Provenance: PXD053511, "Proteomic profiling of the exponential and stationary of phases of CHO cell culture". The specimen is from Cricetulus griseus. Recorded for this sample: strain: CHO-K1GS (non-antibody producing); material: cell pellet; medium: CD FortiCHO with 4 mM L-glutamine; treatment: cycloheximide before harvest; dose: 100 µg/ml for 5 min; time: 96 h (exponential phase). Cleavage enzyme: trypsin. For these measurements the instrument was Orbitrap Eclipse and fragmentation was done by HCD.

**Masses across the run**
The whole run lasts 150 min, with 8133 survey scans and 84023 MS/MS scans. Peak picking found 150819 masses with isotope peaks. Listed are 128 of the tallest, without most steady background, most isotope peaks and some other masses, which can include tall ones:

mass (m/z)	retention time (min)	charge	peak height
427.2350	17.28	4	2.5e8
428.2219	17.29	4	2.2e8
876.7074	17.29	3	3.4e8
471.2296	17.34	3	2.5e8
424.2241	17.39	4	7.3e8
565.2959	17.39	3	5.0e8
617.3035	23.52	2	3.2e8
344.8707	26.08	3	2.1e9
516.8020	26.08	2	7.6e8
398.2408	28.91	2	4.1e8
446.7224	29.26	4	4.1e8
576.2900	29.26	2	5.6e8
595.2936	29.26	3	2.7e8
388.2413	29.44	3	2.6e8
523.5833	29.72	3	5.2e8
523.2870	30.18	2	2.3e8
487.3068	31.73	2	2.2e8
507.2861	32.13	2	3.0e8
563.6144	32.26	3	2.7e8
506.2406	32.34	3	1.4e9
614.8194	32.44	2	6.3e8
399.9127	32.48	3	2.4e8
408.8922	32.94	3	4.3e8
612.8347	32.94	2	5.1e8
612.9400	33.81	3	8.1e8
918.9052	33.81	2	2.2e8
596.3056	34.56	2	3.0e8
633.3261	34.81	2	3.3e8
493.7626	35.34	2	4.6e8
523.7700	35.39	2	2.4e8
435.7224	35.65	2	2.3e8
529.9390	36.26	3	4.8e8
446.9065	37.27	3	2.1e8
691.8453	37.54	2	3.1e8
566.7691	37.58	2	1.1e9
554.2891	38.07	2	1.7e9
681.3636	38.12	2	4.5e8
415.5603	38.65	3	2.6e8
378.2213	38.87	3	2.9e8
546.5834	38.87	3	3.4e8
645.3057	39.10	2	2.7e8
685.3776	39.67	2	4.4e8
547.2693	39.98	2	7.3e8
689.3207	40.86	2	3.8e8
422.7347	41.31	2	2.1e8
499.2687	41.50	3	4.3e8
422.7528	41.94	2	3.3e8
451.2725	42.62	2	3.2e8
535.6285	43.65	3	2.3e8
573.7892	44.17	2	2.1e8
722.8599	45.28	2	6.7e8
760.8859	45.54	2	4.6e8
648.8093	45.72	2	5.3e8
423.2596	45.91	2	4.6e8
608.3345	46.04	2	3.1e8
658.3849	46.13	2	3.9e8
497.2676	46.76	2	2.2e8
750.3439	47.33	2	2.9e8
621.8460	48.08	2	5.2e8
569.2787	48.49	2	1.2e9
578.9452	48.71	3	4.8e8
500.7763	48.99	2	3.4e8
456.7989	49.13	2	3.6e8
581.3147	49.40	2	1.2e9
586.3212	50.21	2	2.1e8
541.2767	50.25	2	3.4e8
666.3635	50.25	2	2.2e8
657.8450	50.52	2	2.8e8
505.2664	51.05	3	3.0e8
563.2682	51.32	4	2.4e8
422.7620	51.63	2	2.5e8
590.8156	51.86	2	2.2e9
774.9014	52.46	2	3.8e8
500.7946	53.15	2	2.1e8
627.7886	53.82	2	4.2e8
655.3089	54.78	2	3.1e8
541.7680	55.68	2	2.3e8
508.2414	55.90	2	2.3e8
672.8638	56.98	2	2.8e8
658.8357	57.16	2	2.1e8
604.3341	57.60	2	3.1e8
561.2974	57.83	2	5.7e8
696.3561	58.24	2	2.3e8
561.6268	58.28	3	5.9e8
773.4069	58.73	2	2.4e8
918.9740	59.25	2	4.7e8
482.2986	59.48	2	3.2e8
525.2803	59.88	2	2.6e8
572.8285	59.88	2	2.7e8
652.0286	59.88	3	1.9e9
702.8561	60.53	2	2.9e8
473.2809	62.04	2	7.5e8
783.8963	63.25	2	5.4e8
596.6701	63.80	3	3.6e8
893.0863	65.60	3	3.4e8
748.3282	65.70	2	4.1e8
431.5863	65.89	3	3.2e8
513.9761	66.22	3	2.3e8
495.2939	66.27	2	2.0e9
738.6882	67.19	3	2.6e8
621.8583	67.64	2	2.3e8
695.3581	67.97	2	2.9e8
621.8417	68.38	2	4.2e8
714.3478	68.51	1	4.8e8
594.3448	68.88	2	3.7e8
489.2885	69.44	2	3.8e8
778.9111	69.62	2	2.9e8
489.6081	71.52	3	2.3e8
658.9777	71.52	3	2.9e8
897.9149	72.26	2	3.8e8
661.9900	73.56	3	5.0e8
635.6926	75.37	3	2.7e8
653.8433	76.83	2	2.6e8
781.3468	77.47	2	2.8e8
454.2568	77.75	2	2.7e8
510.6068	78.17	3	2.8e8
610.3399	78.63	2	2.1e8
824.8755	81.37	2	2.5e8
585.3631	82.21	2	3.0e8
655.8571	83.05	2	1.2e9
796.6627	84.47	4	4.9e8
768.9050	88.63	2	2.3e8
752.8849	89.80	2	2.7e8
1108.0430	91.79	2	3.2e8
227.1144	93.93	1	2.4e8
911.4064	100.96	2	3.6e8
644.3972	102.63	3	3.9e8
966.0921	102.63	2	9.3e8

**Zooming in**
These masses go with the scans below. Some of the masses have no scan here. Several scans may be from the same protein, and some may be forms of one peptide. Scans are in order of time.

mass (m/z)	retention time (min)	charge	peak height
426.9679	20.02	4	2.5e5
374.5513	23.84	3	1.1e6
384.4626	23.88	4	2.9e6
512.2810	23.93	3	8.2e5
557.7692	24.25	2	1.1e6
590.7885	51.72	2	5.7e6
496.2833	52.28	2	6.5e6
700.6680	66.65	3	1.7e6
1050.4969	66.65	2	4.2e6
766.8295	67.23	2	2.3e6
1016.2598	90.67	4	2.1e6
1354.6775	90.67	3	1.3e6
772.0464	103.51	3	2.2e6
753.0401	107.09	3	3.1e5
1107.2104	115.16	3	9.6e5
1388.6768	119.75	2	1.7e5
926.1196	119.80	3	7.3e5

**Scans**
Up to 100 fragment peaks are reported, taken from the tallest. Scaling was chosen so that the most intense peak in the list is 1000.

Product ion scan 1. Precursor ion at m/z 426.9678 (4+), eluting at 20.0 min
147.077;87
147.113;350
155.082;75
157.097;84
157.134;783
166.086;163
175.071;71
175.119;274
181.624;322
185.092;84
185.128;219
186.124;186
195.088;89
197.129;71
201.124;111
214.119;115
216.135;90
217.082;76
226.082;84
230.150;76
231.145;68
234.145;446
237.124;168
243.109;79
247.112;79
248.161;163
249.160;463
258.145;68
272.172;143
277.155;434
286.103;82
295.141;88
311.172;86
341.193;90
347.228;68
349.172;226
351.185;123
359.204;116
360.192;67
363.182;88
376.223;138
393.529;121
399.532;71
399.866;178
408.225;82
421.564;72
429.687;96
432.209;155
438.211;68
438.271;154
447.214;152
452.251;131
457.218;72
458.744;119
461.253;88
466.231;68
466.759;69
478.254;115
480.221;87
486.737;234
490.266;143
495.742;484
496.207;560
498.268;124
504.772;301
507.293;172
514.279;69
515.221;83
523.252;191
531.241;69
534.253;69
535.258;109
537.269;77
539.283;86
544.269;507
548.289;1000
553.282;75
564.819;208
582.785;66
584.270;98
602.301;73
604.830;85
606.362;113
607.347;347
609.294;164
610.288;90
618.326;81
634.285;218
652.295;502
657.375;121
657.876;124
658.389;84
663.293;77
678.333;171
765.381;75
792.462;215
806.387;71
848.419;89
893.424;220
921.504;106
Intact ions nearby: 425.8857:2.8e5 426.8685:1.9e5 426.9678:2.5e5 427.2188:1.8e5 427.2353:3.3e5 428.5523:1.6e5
Shortlist:
#1 YLVNQPPSQAEHGHK: 0.99
Protein: long-chain-fatty-acid--CoA ligase (Slc27a3, G3HC13)
Annotated peaks: y10 2+ (544.269), y9 2+ (495.742), a2 (249.160), b2 (277.155), y1 (147.113), y9-H2O 2+ (486.737), y8 (893.424), y6 (678.333), y8 2+ (447.214), b4 (490.266), b3 (376.223), y4 (478.254), y10-H2O 2+ (535.258), y3 (341.193), internal PPSQAE (610.288), y10 3+ (363.182), b5 (618.326), y7 (806.387), y8-H2O 2+ (438.211)
Probably co-isolated: ALSSEGKPYVTK (3+, m/z 427.24): b2 (185.128), y2 (248.161), y3 (347.228), y5 (607.347), y7 (792.462), y8 (921.504)

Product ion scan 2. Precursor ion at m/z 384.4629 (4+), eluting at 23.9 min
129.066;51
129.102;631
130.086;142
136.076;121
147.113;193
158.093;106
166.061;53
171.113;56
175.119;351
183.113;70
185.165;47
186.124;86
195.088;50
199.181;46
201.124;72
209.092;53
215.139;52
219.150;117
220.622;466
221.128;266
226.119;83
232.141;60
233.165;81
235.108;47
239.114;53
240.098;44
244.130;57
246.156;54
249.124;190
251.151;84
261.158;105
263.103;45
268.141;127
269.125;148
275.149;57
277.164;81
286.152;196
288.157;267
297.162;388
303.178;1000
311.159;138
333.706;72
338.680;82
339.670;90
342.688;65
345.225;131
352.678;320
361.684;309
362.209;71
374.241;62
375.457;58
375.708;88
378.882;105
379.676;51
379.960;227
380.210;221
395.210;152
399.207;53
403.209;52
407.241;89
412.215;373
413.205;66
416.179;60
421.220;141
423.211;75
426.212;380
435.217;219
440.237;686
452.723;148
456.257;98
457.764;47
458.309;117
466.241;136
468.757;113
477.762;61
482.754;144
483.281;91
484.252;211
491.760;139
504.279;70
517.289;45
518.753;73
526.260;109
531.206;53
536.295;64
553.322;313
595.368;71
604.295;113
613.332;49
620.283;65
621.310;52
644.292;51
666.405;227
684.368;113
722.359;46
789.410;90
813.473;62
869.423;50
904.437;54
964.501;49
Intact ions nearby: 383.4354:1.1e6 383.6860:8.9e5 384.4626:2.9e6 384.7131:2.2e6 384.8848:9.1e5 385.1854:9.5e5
Shortlist:
#1 ERPTHTFLIHGAR: 0.99
Protein: long-chain-fatty-acid--CoA ligase (Slc27a3, G3HC13)
Annotated peaks: y3 (303.178), y4 (440.237), y4 2+ (220.622), b7-H2O 2+ (426.212), y1 (175.119), b6-H2O 2+ (352.678), y5 (553.322), b6 2+ (361.684), internal TF-CO (221.128), y6 (666.405), precursor-H2O 4+ (379.960), precursor-NH3 4+ (380.210), b7 2+ (435.217), b4 (484.252), b2 (286.152), internal TF (249.124), b2-NH3 (269.125), b8-H2O 2+ (482.754), b8 2+ (491.760), b5 2+ (311.159), b4-H2O (466.241), b2-H2O (268.141), y1-NH3 (158.093), a4 (456.257), y7 2+ (407.241), internal IH (251.151), y5 2+ (277.164), y4-NH3 (423.211), y6 2+ (333.706), internal TFL (362.209), y5-NH3 (536.295), y7 (813.473), y2 (246.156), internal TH (239.114), b5 (621.310), internal GA (129.066), b7 (869.423), internal HG (195.088), b8-H2O (964.501), y8 2+ (457.764), b6 (722.359), y9-H2O 2+ (517.289)

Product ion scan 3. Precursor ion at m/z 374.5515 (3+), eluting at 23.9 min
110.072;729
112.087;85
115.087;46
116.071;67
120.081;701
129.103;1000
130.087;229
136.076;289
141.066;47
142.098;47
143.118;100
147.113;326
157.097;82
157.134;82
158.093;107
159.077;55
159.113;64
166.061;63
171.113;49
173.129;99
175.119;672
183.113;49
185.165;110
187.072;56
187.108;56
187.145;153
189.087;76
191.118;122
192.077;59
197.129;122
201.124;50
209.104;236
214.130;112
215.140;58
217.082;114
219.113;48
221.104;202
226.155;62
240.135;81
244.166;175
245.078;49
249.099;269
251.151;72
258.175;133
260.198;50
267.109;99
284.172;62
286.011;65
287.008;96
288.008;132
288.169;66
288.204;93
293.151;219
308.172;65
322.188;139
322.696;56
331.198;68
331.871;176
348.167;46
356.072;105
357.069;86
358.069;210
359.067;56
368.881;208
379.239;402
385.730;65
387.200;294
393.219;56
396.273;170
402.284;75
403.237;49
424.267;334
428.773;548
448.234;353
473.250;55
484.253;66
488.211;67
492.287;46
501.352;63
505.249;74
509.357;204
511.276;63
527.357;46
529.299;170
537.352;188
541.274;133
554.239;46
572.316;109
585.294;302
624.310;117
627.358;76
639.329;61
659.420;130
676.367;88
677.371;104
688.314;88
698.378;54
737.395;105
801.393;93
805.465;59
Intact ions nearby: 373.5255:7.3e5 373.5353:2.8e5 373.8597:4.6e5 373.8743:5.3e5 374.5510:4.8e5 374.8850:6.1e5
Shortlist:
#1 RGPLLHC(cam)LR: 0.99
Protein: long-chain-fatty-acid--CoA ligase (Slc27a3, G3HC13)
Annotated peaks: imm. H (110.072), y1 (175.119), y3 (448.234), b4 (424.267), y4 (585.294), y4 2+ (293.151), a5 (509.357), b5 (537.352), a4 (396.273), b2 (214.130), y1-NH3 (158.093), y2 (288.204), imm. R-NH3 (112.087), y5 (698.378)

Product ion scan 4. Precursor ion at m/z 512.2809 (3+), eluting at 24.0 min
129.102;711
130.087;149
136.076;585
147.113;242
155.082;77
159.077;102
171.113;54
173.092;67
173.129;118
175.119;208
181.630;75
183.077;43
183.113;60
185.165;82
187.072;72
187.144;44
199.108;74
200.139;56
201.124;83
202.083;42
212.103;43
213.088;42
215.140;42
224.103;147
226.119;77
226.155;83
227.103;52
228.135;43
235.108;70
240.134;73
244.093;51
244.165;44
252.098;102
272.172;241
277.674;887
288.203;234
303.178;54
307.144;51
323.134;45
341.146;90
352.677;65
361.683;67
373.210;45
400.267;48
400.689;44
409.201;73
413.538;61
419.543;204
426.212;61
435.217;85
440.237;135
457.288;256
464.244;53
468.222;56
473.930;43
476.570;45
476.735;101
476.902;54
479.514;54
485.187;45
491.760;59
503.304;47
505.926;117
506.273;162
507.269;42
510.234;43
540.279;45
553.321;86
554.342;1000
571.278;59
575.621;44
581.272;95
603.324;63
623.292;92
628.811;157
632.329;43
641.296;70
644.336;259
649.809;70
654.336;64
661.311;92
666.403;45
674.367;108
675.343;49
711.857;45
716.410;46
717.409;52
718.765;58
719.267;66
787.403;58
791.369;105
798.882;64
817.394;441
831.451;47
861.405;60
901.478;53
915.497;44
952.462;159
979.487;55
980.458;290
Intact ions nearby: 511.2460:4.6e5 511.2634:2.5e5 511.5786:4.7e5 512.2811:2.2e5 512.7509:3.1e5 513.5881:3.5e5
Same neutral mass as scan 2, in a different charge state and at about the same time. The peaks in common include scan 2's b6 2+, b7 2+, b8 2+, y1, y3, y4, y5 and y6.
Shortlist:
#1 ERPTHTFLIHGAR: 0.90
Protein: long-chain-fatty-acid--CoA ligase (Slc27a3, G3HC13)
Annotated peaks: y1 (175.119), precursor-H2O 3+ (506.273), y4 (440.237), y5 (553.321), b7 2+ (435.217), b6 2+ (361.683), b6-H2O 2+ (352.677), b7-H2O 2+ (426.212), b8 2+ (491.760), y3 (303.178), y6 (666.403)

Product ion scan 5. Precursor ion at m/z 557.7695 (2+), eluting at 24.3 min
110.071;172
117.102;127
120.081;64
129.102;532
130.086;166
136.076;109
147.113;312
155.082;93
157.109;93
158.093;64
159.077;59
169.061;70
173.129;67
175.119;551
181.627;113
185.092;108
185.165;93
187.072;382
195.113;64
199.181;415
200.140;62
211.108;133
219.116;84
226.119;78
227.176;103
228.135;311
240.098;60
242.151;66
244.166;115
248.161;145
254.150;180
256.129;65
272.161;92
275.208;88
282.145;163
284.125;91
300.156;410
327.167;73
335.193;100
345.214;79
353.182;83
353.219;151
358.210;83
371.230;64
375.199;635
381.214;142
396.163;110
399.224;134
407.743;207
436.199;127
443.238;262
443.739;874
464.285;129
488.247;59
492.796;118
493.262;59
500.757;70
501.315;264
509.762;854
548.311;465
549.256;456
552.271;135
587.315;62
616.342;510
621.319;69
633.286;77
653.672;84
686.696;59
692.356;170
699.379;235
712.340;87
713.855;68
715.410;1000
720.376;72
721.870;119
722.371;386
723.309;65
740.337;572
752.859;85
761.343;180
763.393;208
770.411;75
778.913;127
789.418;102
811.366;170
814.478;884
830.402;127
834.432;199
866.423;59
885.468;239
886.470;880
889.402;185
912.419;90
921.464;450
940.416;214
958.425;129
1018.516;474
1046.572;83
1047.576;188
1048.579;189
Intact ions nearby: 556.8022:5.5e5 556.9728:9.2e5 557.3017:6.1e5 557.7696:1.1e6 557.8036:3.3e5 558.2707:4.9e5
Shortlist:
#1 RFSYADAER: 0.90
Protein: long-chain-fatty-acid--CoA ligase (Slc27a3, G3HC13)
Annotated peaks: y3 (375.199), b6 (740.337), y1 (175.119), precursor-NH3 2+ (549.256), b8 (940.416), y8 (958.425), imm. Y (136.076), y1-H2O (157.109), a8 (912.419), a6 (712.340), b6-NH3 (723.309), imm. F (120.081), y1-NH3 (158.093)
Probably co-isolated: EGIVVDRPTK (2+, m/z 557.32): y1 (147.113), b2 (187.072), y2 (248.161), b3 (300.156), y3 (345.214), b4 (399.224), y4 (501.315), y5 (616.342), y6 (715.410), y7 (814.478)

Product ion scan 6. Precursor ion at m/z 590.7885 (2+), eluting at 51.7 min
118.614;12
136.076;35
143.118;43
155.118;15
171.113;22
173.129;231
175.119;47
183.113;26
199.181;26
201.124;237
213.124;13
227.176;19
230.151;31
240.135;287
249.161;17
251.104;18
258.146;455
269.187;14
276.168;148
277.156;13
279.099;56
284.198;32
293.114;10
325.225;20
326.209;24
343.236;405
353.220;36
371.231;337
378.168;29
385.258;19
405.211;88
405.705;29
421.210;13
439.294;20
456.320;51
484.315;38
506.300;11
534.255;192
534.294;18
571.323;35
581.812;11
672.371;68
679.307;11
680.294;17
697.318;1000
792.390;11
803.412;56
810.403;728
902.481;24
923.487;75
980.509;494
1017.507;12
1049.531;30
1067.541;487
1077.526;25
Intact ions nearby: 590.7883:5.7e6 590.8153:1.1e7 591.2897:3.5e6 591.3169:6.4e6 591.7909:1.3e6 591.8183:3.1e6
Shortlist:
#1 YDVMTGEPIR: 0.90
Protein: long-chain-fatty-acid--CoA ligase (Slc27a3, G3HC13)
Annotated peaks: y6 (672.371), y7 (803.412), b2 (279.099), y1 (175.119), imm. Y (136.076), y5 (571.323), b3 (378.168), y8 (902.481), y3 (385.258), a2 (251.104), y9 (1017.507)
Probably co-isolated: ISGLIYEETR (2+, m/z 590.82): b2 (201.124), b3 (258.146), y2 (276.168), b4 (371.231), y3 (405.211), b5 (484.315), y4 (534.255), y5 (697.318), y6 (810.403), y7 (923.487), y8 (980.509), y9 (1067.541)

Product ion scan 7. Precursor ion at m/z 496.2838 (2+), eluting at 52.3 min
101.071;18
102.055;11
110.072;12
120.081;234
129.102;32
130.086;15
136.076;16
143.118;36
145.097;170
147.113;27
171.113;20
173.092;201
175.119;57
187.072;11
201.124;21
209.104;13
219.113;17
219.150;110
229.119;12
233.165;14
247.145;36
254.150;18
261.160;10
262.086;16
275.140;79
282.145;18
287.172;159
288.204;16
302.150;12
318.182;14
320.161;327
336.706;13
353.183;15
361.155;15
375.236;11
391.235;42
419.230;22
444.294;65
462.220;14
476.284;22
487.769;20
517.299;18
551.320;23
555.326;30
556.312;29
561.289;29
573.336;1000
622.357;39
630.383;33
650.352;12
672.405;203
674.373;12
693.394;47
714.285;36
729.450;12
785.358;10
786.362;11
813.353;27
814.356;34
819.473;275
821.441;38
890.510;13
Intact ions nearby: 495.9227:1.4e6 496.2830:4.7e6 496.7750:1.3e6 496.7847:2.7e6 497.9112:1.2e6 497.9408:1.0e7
Shortlist:
#1 TAFVPTSLR: 0.99
Protein: long-chain-fatty-acid--CoA ligase (Slc27a3, G3HC13)
Annotated peaks: y5 (573.336), b3 (320.161), y7 (819.473), imm. F (120.081), y6 (672.405), b2 (173.092), a2 (145.097), y5 2+ (287.172), internal FV-CO (219.150), y1 (175.119), a4 (391.235), internal FV (247.145), y5-H2O (555.326), y5-NH3 (556.312), b4 (419.230), y4 (476.284), internal SL (201.124), precursor-NH3 2+ (487.769), internal AF (219.113), y2 (288.204), internal AFV (318.182), y6 2+ (336.706), y8 (890.510), b3-H2O (302.150), y3 (375.236)
Probably co-isolated: M(ox)NVLADALK (2+, m/z 495.77): y1 (147.113), b2 (262.086), b3 (361.155), y5 (517.299), y6 (630.383), y7 (729.450)

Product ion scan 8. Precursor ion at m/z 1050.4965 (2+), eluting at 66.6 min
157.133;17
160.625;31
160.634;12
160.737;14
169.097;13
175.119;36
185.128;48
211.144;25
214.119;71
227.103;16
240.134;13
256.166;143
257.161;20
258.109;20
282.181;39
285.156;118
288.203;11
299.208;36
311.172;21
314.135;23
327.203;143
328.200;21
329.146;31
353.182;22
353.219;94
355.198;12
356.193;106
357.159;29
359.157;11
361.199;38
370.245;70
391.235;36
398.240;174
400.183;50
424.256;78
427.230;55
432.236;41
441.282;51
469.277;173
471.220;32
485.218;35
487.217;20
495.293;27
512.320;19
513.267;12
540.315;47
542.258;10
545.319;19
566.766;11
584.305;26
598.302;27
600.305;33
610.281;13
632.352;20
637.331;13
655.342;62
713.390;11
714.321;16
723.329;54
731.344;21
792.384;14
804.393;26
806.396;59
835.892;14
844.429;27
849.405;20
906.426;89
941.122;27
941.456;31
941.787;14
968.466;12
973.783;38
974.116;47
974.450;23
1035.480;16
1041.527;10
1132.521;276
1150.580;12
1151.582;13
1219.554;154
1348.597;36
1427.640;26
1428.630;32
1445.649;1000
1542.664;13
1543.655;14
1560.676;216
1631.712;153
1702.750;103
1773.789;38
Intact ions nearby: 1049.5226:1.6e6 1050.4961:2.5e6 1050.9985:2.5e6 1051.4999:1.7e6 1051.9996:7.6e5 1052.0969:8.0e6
Shortlist:
#1 ALAAAAADPESPEGGC(cam)SLAWR: 0.99
Protein: long-chain-fatty-acid--CoA ligase (Slc27a3, G3HC13)
Annotated peaks: y13 (1445.649), y10 (1132.521), y14 (1560.676), b5 (398.240), b6 (469.277), y11 (1219.554), y15 (1631.712), b4 (327.203), b3 (256.166), internal AAAA (285.156), y16 (1702.750), y8 (906.426), internal AAA (214.119), a5 (370.245), b8 (655.342), y13 2+ (723.329), a6 (441.282), b2 (185.128), b7 (540.315), y3 (432.236), y17 (1773.789), y2 (361.199), y1 (175.119), a4 (299.208), y12 (1348.597), y13-NH3 (1428.630), internal AAAD (329.146), y13-H2O (1427.640), internal PES (314.135), y5 (632.352), internal AAD (258.109), y7 (849.405), a7 (512.320), y4 (545.319), a2 (157.133), internal PE (227.103), y13-H2O 2+ (714.321), y6 (792.384), y14-NH3 (1543.655), b8-H2O (637.331), y14-H2O (1542.664), y11 2+ (610.281), b11 (968.466), y10 2+ (566.766)

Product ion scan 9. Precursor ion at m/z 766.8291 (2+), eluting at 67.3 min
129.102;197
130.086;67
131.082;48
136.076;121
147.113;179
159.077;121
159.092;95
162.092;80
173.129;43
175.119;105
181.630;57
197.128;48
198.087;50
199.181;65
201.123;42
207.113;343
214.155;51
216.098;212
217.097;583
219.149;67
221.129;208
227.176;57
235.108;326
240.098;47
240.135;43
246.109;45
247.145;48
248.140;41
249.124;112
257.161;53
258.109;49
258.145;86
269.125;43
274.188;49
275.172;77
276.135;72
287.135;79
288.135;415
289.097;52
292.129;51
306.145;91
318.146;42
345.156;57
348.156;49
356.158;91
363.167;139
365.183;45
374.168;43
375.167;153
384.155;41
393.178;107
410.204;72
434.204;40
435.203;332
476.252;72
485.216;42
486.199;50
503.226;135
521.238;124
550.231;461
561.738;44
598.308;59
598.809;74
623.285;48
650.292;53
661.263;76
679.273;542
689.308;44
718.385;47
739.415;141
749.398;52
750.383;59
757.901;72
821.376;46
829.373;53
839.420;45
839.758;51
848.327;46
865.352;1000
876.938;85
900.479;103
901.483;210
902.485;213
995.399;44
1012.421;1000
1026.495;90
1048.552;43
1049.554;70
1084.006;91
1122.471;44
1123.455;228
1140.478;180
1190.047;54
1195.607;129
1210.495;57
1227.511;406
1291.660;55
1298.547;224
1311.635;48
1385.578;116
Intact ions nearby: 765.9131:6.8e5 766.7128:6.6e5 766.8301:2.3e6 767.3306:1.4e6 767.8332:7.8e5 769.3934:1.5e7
Shortlist:
#1 FSASQFWEDC(cam)QK: 0.99
Protein: long-chain-fatty-acid--CoA ligase (Slc27a3, G3HC13)
Annotated peaks: y6 (865.352), y7 (1012.421), b2-H2O (217.097), y5 (679.273), y4 (550.231), b3-H2O (288.135), y9 (1227.511), a2 (207.113), y3 (435.203), b2 (235.108), y8-NH3 (1123.455), y10 (1298.547), internal SQ (216.098), y1-H2O (129.102), y8 (1140.478), y1 (147.113), b4-H2O (375.167), internal SQF (363.167), b5-H2O (503.226), b5 (521.238), internal SA (159.077), y11 (1385.578), b4 (393.178), imm. W (159.092), b3 (306.145), y2-NH3 (258.145), internal ASQ (287.135), y2 (275.172), y5-H2O (661.263), internal QF (276.135), y1-NH3 (130.086), internal SQF-H2O (345.156), y9-NH3 (1210.495), b6-H2O (650.292), y2-H2O (257.161), internal C(cam)Q (289.097), internal SQ-H2O (198.087), internal SA-CO (131.082), y6-NH3 (848.327), internal SAS (246.109), a4 (365.183), y7-NH3 (995.399), y8-H2O (1122.471), y8-H2O 2+ (561.738), internal SASQ (374.168), internal ASQ-H2O (269.125), internal QF-CO (248.140), internal ASQF (434.204)

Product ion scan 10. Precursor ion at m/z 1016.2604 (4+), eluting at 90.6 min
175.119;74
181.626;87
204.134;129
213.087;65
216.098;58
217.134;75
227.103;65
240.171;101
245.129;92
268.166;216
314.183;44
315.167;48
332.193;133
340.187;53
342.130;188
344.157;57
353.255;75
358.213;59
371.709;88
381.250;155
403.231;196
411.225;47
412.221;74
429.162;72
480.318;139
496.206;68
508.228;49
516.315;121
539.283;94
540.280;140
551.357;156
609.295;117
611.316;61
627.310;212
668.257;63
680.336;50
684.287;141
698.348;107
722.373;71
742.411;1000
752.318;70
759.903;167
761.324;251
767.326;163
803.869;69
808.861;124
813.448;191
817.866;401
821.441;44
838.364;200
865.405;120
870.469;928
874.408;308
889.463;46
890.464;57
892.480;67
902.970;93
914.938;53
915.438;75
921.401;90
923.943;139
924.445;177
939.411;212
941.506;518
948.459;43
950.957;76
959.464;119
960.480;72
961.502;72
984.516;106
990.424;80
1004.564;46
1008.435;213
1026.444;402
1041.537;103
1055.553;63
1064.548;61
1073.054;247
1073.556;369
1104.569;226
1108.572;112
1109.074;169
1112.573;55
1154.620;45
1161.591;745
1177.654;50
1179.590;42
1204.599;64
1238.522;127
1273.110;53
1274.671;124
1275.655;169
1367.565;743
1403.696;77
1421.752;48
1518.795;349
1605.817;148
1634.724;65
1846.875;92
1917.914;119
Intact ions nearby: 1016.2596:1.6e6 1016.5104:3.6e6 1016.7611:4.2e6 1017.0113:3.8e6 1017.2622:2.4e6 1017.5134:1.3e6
Shortlist:
#1 NAQGHC(cam)VATSPDEPGLLVAPVSQQSPFLGYAGAPELAQGK: 0.99
Protein: long-chain-fatty-acid--CoA ligase (Slc27a3, G3HC13)
Annotated peaks: y7 (742.411), y9 (870.469), y12 (1161.591), b13 (1367.565), y10 (941.506), b10 (1026.444), b16 2+ (817.866), y21 2+ iso1 (1073.556), y15 (1518.795), b17 2+ (874.408), b15 2+ (761.324), y21 2+ (1073.054), y11 (1104.569), internal PGL (268.166), b10-H2O (1008.435), internal PVSQQS (627.310), b9 (939.411), b8 (838.364), y4 (403.231), y8 (813.448), internal PDE (342.130), b18 2+ iso1 (924.445), y22 2+ iso1 (1109.074), y15 2+ (759.903), b7 (767.326), internal PGLLVA (551.357), internal PGLL (381.250), y16 (1605.817), b13 2+ (684.287), internal PVSQQ (540.280), b18 2+ (923.943), internal PGLLV (480.318), y3 (332.193), y2 (204.134), b12 (1238.522), y13 (1274.671), b16-H2O 2+ (808.861), y5 (516.315), b17-H2O 2+ (865.405), b19 (1917.914), b19 2+ (959.464), y22 2+ (1108.572), internal PELAQ (539.283), internal PF (245.129), b18 (1846.875), b9-H2O (921.401), y7 2+ (371.709), b19-NH3 2+ (950.957), b18-NH3 2+ (915.438), internal PF-CO (217.134), internal PVSQ (412.221), internal SPDE (429.162), b15-H2O 2+ (752.318), internal PDEPG (496.206), b16 (1634.724), internal PD (213.087), internal EP (227.103), b6 (668.257), y21-NH3 2+ (1064.548), internal PFL (358.213), internal SQ (216.098), internal SQQ (344.157), b18-H2O 2+ (914.938), internal PEL (340.187), b5 (508.228), y3-NH3 (315.167), y14 (1421.752), internal APEL (411.225), y3-H2O (314.183)

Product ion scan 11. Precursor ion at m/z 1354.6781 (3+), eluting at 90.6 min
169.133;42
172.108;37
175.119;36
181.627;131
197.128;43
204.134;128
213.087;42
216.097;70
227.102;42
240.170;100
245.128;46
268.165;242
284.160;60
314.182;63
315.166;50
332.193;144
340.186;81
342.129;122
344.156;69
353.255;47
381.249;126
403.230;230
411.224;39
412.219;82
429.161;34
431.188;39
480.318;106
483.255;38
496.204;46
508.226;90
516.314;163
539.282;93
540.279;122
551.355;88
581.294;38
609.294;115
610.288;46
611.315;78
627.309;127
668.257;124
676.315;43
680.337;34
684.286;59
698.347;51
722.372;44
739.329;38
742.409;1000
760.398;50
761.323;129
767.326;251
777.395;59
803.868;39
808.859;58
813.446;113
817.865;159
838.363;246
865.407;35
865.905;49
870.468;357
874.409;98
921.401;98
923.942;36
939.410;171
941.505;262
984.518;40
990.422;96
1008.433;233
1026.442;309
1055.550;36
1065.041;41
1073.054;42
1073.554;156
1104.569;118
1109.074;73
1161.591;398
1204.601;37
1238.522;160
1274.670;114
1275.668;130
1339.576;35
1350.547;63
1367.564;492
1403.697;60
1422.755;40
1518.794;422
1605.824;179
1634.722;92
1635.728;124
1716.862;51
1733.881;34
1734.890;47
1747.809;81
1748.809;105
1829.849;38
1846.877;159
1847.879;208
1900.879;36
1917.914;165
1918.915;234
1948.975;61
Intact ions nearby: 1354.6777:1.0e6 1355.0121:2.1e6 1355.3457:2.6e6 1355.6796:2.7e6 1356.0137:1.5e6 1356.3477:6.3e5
Same neutral mass as scan 10, in a different charge state and at about the same time. Recurring here: that scan's y9, y10, y11, y12, y13, y15, y16 and y21 2+.
Shortlist:
#1 NAQGHC(cam)VATSPDEPGLLVAPVSQQSPFLGYAGAPELAQGK: 0.99
Protein: long-chain-fatty-acid--CoA ligase (Slc27a3, G3HC13)
Annotated peaks: y7 (742.409), b13 (1367.564), y15 (1518.794), y12 (1161.591), y9 (870.468), b10 (1026.442), y10 (941.505), b7 (767.326), b8 (838.363), internal PGL (268.165), b19 iso1 (1918.915), b10-H2O (1008.433), y4 (403.230), b18 iso1 (1847.879), y16 (1605.824), b9 (939.410), b19 (1917.914), y5 (516.314), b12 (1238.522), b16 2+ (817.865), b18 (1846.877), y3 (332.193), y13 iso1 (1275.668), b15 2+ (761.323), y2 (204.134), internal PVSQQS (627.309), internal PGLL (381.249), b6 (668.257), b16 iso1 (1635.728), internal PDE (342.129), internal PVSQQ (540.279), y11 (1104.569), y13 (1274.670), y8 (813.446), internal PGLLV (480.318), b17 iso1 (1748.809), b17 2+ (874.409), b9-H2O (921.401), internal PELAQ (539.282), b16 (1634.722), b5 (508.226), internal PGLLVA (551.355), internal PVSQ (412.219), internal PEL (340.186), b17 (1747.809), internal SQ (216.097), internal SQQ (344.156), y3-H2O (314.182), b13-NH3 (1350.547), y19 (1948.975), internal PVS (284.160), b13 2+ (684.286), b16-H2O 2+ (808.859), y17-NH3 (1716.862), y3-NH3 (315.166), b17-H2O 2+ iso1 (865.905), y17 iso1 (1734.890), internal PF (245.128), internal PDEPG (496.204), internal PV (197.128), internal PV-CO (169.133), internal EP (227.102), internal PD (213.087), y21 2+ (1073.054), internal SQQS (431.188), internal APEL (411.224), b18-NH3 (1829.849), a7 (739.329), y12 2+ (581.294), b19-NH3 (1900.879), b18 2+ (923.942), b17-H2O 2+ (865.407), a13 (1339.576), internal SPDE (429.161), y17 (1733.881)

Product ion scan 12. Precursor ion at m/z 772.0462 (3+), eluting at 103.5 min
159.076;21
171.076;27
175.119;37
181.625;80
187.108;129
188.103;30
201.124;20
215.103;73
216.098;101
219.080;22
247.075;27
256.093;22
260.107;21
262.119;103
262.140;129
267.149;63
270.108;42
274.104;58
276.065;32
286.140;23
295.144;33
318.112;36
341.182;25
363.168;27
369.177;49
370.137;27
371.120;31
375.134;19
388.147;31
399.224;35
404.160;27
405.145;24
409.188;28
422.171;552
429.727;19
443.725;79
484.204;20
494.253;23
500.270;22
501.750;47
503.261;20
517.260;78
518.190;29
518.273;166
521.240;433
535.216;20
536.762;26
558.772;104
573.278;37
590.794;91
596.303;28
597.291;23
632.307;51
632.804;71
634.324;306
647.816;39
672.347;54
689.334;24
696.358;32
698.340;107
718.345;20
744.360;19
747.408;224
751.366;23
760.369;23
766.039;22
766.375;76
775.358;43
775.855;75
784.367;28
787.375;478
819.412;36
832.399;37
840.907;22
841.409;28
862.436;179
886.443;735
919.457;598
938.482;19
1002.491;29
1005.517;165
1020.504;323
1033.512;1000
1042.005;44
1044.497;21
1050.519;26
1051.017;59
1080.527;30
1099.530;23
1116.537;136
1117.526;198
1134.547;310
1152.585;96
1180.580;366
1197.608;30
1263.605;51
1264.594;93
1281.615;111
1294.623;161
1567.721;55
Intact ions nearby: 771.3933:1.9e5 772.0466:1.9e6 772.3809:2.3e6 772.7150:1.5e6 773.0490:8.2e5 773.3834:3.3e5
Shortlist:
#1 DVFRPGDVFFNTGDLLVC(cam)DK: 0.99
Protein: long-chain-fatty-acid--CoA ligase (Slc27a3, G3HC13)
Annotated peaks: b9 (1033.512), b8 (886.443), y8 (919.457), y3 (422.171), b7 (787.375), y4 (521.240), b10 (1180.580), y9 (1020.504), y10 (1134.547), y5 (634.324), y6 (747.408), y10-NH3 (1117.526), y7 (862.436), b4 (518.273), a9 (1005.517), b11 (1294.623), y10-H2O (1116.537), a2 (187.108), y2 (262.140), y11 (1281.615), b12 2+ (698.340), y10-H2O 2+ (558.772), internal FN (262.119), internal NT (216.098), a10 (1152.585), y11-NH3 (1264.594), b10 2+ (590.794), b8 2+ (443.725), b9 2+ (517.260), precursor-NH3 3+ (766.375), b14-NH3 2+ (775.855), b2 (215.103), y11-NH3 2+ (632.804), internal FF-CO (267.149), y18 2+ iso1 (1051.017), internal TGD (274.104), b14 (1567.721), b6 (672.347), y11-H2O 2+ (632.307), y11-H2O (1263.605), internal PGDV (369.177), y9-H2O 2+ (501.750), y18-NH3 2+ (1042.005), b14-H2O 2+ (775.358), internal PGD (270.108), b11 2+ (647.816), b15-NH3 2+ (832.399), internal GDLL (399.224), internal FF (295.144), internal C(cam)D (276.065), internal NTGD (388.147), internal NT-CO (188.103), y9-H2O (1002.491), b14 2+ (784.367), internal FFN (409.188), b15 2+ iso1 (841.409), y3-H2O (404.160), internal FNT (363.168), y18 2+ (1050.519), b12-H2O 2+ (689.334), y3-NH3 (405.145), internal GDL (286.140), precursor-H2O 3+ (766.039), b15 2+ (840.907), internal TGD-H2O (256.093), internal TG (159.076), internal VC(cam) (260.107), internal VC(cam)D (375.134)

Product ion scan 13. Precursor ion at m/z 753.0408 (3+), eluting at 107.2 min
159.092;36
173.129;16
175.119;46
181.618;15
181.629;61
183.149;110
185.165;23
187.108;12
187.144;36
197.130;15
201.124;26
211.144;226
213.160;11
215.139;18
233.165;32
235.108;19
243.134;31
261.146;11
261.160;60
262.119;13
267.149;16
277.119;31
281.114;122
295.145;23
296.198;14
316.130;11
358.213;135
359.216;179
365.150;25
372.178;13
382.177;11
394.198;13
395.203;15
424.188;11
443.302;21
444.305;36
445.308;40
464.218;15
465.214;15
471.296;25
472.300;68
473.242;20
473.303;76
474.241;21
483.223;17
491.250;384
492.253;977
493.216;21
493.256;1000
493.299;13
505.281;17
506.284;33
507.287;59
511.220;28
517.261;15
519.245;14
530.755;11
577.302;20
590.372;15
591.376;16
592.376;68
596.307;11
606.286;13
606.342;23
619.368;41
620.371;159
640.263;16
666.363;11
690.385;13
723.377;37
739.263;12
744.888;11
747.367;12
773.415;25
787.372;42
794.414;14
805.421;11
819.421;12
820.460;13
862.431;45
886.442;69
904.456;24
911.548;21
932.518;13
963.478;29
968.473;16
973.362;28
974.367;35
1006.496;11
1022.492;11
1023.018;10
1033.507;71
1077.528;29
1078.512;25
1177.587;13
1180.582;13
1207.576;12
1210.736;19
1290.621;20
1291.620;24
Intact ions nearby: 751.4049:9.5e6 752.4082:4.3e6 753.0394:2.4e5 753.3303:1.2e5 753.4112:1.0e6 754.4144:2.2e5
Compared with scan 12, this peptide measures about 57.02 Da lighter. Shared peaks include that scan's b7, b8, b9, b9 2+ and b10. Moved by the same mass: that scan's y3 to 365.150, y4 to 464.218, y5 to 577.302, y6 to 690.385, y7 to 805.421.
Shortlist:
#1 DVFRPGDVFFNTGDLLVCDK: 0.90
Protein: long-chain-fatty-acid--CoA ligase (Slc27a3, G3HC13)
Annotated peaks: b9 (1033.507), b8 (886.442), y8 (862.431), b7 (787.372), y10 (1077.528), y9 (963.478), y3 (365.150), y9-H2O 2+ (473.242), y5 (577.302), y4 (464.218), b9 2+ (517.261), y6 (690.385), b7 2+ (394.198), b10 (1180.582), y11-NH3 (1207.576), precursor-NH3 3+ (747.367), a2 (187.108), y7 (805.421), y10-NH3 2+ (530.755)

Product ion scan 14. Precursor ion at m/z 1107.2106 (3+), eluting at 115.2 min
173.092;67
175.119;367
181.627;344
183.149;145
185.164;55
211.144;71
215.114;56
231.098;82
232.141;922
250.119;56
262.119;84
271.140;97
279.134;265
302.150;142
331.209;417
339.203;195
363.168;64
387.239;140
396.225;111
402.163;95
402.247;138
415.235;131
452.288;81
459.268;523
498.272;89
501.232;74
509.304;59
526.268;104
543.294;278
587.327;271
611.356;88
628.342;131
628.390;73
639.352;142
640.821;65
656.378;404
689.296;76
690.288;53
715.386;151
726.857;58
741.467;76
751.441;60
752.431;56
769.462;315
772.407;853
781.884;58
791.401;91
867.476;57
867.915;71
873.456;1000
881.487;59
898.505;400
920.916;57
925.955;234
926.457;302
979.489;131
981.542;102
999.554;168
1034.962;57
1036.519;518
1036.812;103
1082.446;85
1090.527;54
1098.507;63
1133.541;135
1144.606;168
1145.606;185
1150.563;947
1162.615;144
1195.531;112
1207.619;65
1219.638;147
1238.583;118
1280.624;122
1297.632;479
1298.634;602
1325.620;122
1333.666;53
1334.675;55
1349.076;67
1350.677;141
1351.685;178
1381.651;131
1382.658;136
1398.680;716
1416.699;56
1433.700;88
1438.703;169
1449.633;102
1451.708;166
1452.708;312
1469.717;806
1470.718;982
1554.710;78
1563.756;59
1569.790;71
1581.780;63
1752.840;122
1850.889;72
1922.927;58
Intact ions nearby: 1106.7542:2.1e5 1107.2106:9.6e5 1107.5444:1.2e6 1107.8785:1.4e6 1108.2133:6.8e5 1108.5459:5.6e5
Shortlist:
#1 FGPLQILETYGMTEGNVATFNYTGQQGAVGR: 0.99
Protein: long-chain-fatty-acid--CoA ligase (Slc27a3, G3HC13)
Annotated peaks: y9 (873.456), y14 iso1 (1470.718), y11 (1150.563), y2 (232.141), y8 (772.407), y14 (1469.717), y13 (1398.680), y12 iso1 (1298.634), y5 (459.268), y10 (1036.519), y12 (1297.632), y3 (331.209), b6 (656.378), b8 (898.505), y1 (175.119), b7 (769.462), b5 (543.294), y6 (587.327), internal PLQ (339.203), b10-H2O iso1 (1145.606), b12 iso1 (1351.685), b10-H2O (1144.606), b9 (999.554), y7 (715.386), b11 (1219.638), internal PL-CO (183.149), b10 (1162.615), b6-NH3 (639.352), b3 (302.150), b12 (1350.677), a4 (387.239), y4 (402.247), y13-NH3 iso1 (1382.658), y11-NH3 (1133.541), y13-NH3 (1381.651), b4 (415.235), internal GPLQ (396.225), b5-NH3 (526.268), b9-H2O (981.542), internal GNV (271.140), internal TEGN (402.163), internal FN (262.119), internal ET (231.098), internal PLQI (452.288), a7 (741.467), b17 (1850.889), internal PL (211.144), internal AT (173.092), internal TFN (363.168), b8-NH3 (881.487), b14-NH3 (1563.756), b7-NH3 (752.431), y2-NH3 (215.114)

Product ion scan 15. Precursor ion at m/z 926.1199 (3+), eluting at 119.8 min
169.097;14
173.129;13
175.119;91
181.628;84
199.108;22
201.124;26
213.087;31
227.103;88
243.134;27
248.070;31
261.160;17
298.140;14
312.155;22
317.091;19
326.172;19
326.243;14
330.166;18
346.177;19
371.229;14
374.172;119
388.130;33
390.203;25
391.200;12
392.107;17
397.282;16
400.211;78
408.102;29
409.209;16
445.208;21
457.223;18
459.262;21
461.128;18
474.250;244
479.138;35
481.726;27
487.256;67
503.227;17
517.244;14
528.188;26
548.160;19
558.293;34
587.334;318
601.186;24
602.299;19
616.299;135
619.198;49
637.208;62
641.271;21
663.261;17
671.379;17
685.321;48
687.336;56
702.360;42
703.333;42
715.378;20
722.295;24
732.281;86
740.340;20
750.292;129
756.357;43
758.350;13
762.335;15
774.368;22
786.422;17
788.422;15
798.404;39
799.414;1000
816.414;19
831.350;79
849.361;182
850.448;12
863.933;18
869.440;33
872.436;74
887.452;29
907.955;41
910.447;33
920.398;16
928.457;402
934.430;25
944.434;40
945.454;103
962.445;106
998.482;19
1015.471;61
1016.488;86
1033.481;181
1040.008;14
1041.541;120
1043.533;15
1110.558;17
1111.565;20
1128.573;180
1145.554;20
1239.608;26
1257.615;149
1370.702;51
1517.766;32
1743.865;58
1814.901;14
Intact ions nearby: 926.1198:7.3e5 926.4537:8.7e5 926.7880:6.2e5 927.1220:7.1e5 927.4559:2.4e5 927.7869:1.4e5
Shortlist:
#1 SC(cam)C(cam)ASALVLAPEFLESLEPDLPAMR: 0.99
Protein: long-chain-fatty-acid--CoA ligase (Slc27a3, G3HC13)
Annotated peaks: y7 (799.414), y8 (928.457), y5 (587.334), y4 (474.250), b8 (849.361), b10 (1033.481), y10 (1128.573), y11 (1257.615), internal PEFLE (616.299), b7 (750.292), y9 (1041.541), internal PEF (374.172), b9 (962.445), y1 (175.119), internal PE (227.103), b7-H2O (732.281), b8-H2O (831.350), y7 2+ (400.211), y15 2+ (872.436), internal PEFL (487.256), b6 (637.208), b10-H2O (1015.471), y15 (1743.865), y12 (1370.702), b6-H2O (619.198), internal PEFLES (703.333), y6 (702.360), y16 2+ (907.955), b9-H2O (944.434), b4 (479.138), y8-H2O (910.447), y13 (1517.766), internal PD (213.087), b2 (248.070), b3 (408.102), internal LE (243.134), internal SL (201.124), y11-H2O (1239.608), internal EFL (390.203), a7 (722.295), internal PE-CO (199.108), internal LES-H2O (312.155), internal APEF (445.208), y10-H2O iso1 (1111.565), internal PDL (326.172), b5-H2O (548.160), y4-NH3 (457.223), internal LES (330.166), b4-H2O (461.128), internal FL (261.160), internal C(cam)C(cam)A (392.107), y10-H2O (1110.558), internal ALVL (397.282), internal SALV (371.229), internal AP (169.097), y16 (1814.901), internal APE (298.140), internal LVL (326.243), internal SL-CO (173.129)

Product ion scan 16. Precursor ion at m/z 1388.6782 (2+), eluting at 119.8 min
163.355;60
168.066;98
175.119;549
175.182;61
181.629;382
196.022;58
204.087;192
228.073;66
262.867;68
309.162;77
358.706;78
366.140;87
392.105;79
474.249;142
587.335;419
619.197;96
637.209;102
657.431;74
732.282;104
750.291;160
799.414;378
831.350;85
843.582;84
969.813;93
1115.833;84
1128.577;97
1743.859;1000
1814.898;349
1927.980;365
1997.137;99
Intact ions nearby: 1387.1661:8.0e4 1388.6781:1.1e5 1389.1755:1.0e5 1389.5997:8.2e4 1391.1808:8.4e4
The same neutral mass as scan 15, at another charge and at about the same time. Shared peaks include that scan's b7, y1, y4, y5, y7, y10, y15 and y16.
Shortlist:
#1 SC(cam)C(cam)ASALVLAPEFLESLEPDLPAMR: 0.90
Protein: long-chain-fatty-acid--CoA ligase (Slc27a3, G3HC13)
Annotated peaks: y15 (1743.859), y1 (175.119), y5 (587.335), y7 (799.414), y17 (1927.980), y16 (1814.898), b7 (750.291), y4 (474.249), b7-H2O (732.282), b6 (637.209), y10 (1128.577), b6-H2O (619.197), b8-H2O (831.350), internal C(cam)C(cam)A (392.105)

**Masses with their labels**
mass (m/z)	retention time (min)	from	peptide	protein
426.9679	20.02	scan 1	YLVNQPPSQAEHGHK	Slc27a3
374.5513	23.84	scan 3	RGPLLHC(cam)LR	Slc27a3
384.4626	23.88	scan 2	ERPTHTFLIHGAR	Slc27a3
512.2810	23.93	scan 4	ERPTHTFLIHGAR	Slc27a3
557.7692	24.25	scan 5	RFSYADAER	Slc27a3
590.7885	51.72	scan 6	YDVMTGEPIR	Slc27a3
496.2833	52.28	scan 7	TAFVPTSLR	Slc27a3
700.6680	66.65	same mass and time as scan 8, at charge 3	ALAAAAADPESPEGGC(cam)SLAWR	Slc27a3
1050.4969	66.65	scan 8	ALAAAAADPESPEGGC(cam)SLAWR	Slc27a3
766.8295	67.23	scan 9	FSASQFWEDC(cam)QK	Slc27a3
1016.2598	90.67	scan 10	NAQGHC(cam)VATSPDEPGLLVAPVSQQSPFLGYAGAPELAQGK	Slc27a3
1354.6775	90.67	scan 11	NAQGHC(cam)VATSPDEPGLLVAPVSQQSPFLGYAGAPELAQGK	Slc27a3
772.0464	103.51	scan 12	DVFRPGDVFFNTGDLLVC(cam)DK	Slc27a3
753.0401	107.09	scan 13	DVFRPGDVFFNTGDLLVCDK	Slc27a3
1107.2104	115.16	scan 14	FGPLQILETYGMTEGNVATFNYTGQQGAVGR	Slc27a3
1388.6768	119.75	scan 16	SC(cam)C(cam)ASALVLAPEFLESLEPDLPAMR	Slc27a3
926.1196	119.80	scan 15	SC(cam)C(cam)ASALVLAPEFLESLEPDLPAMR	Slc27a3

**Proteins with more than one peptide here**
- Scans 1, 2, 3, 4, 5, 6, 7, 8, 9, 10, 11, 12, 13, 14, 15 and 16: 12 peptides of long-chain-fatty-acid--CoA ligase (Slc27a3, G3HC13). These scans cover residues 50-70, 77-98, 180-222, 341-352, 367-381, 402-432, 448-497 and 501-520 of its 669 residues.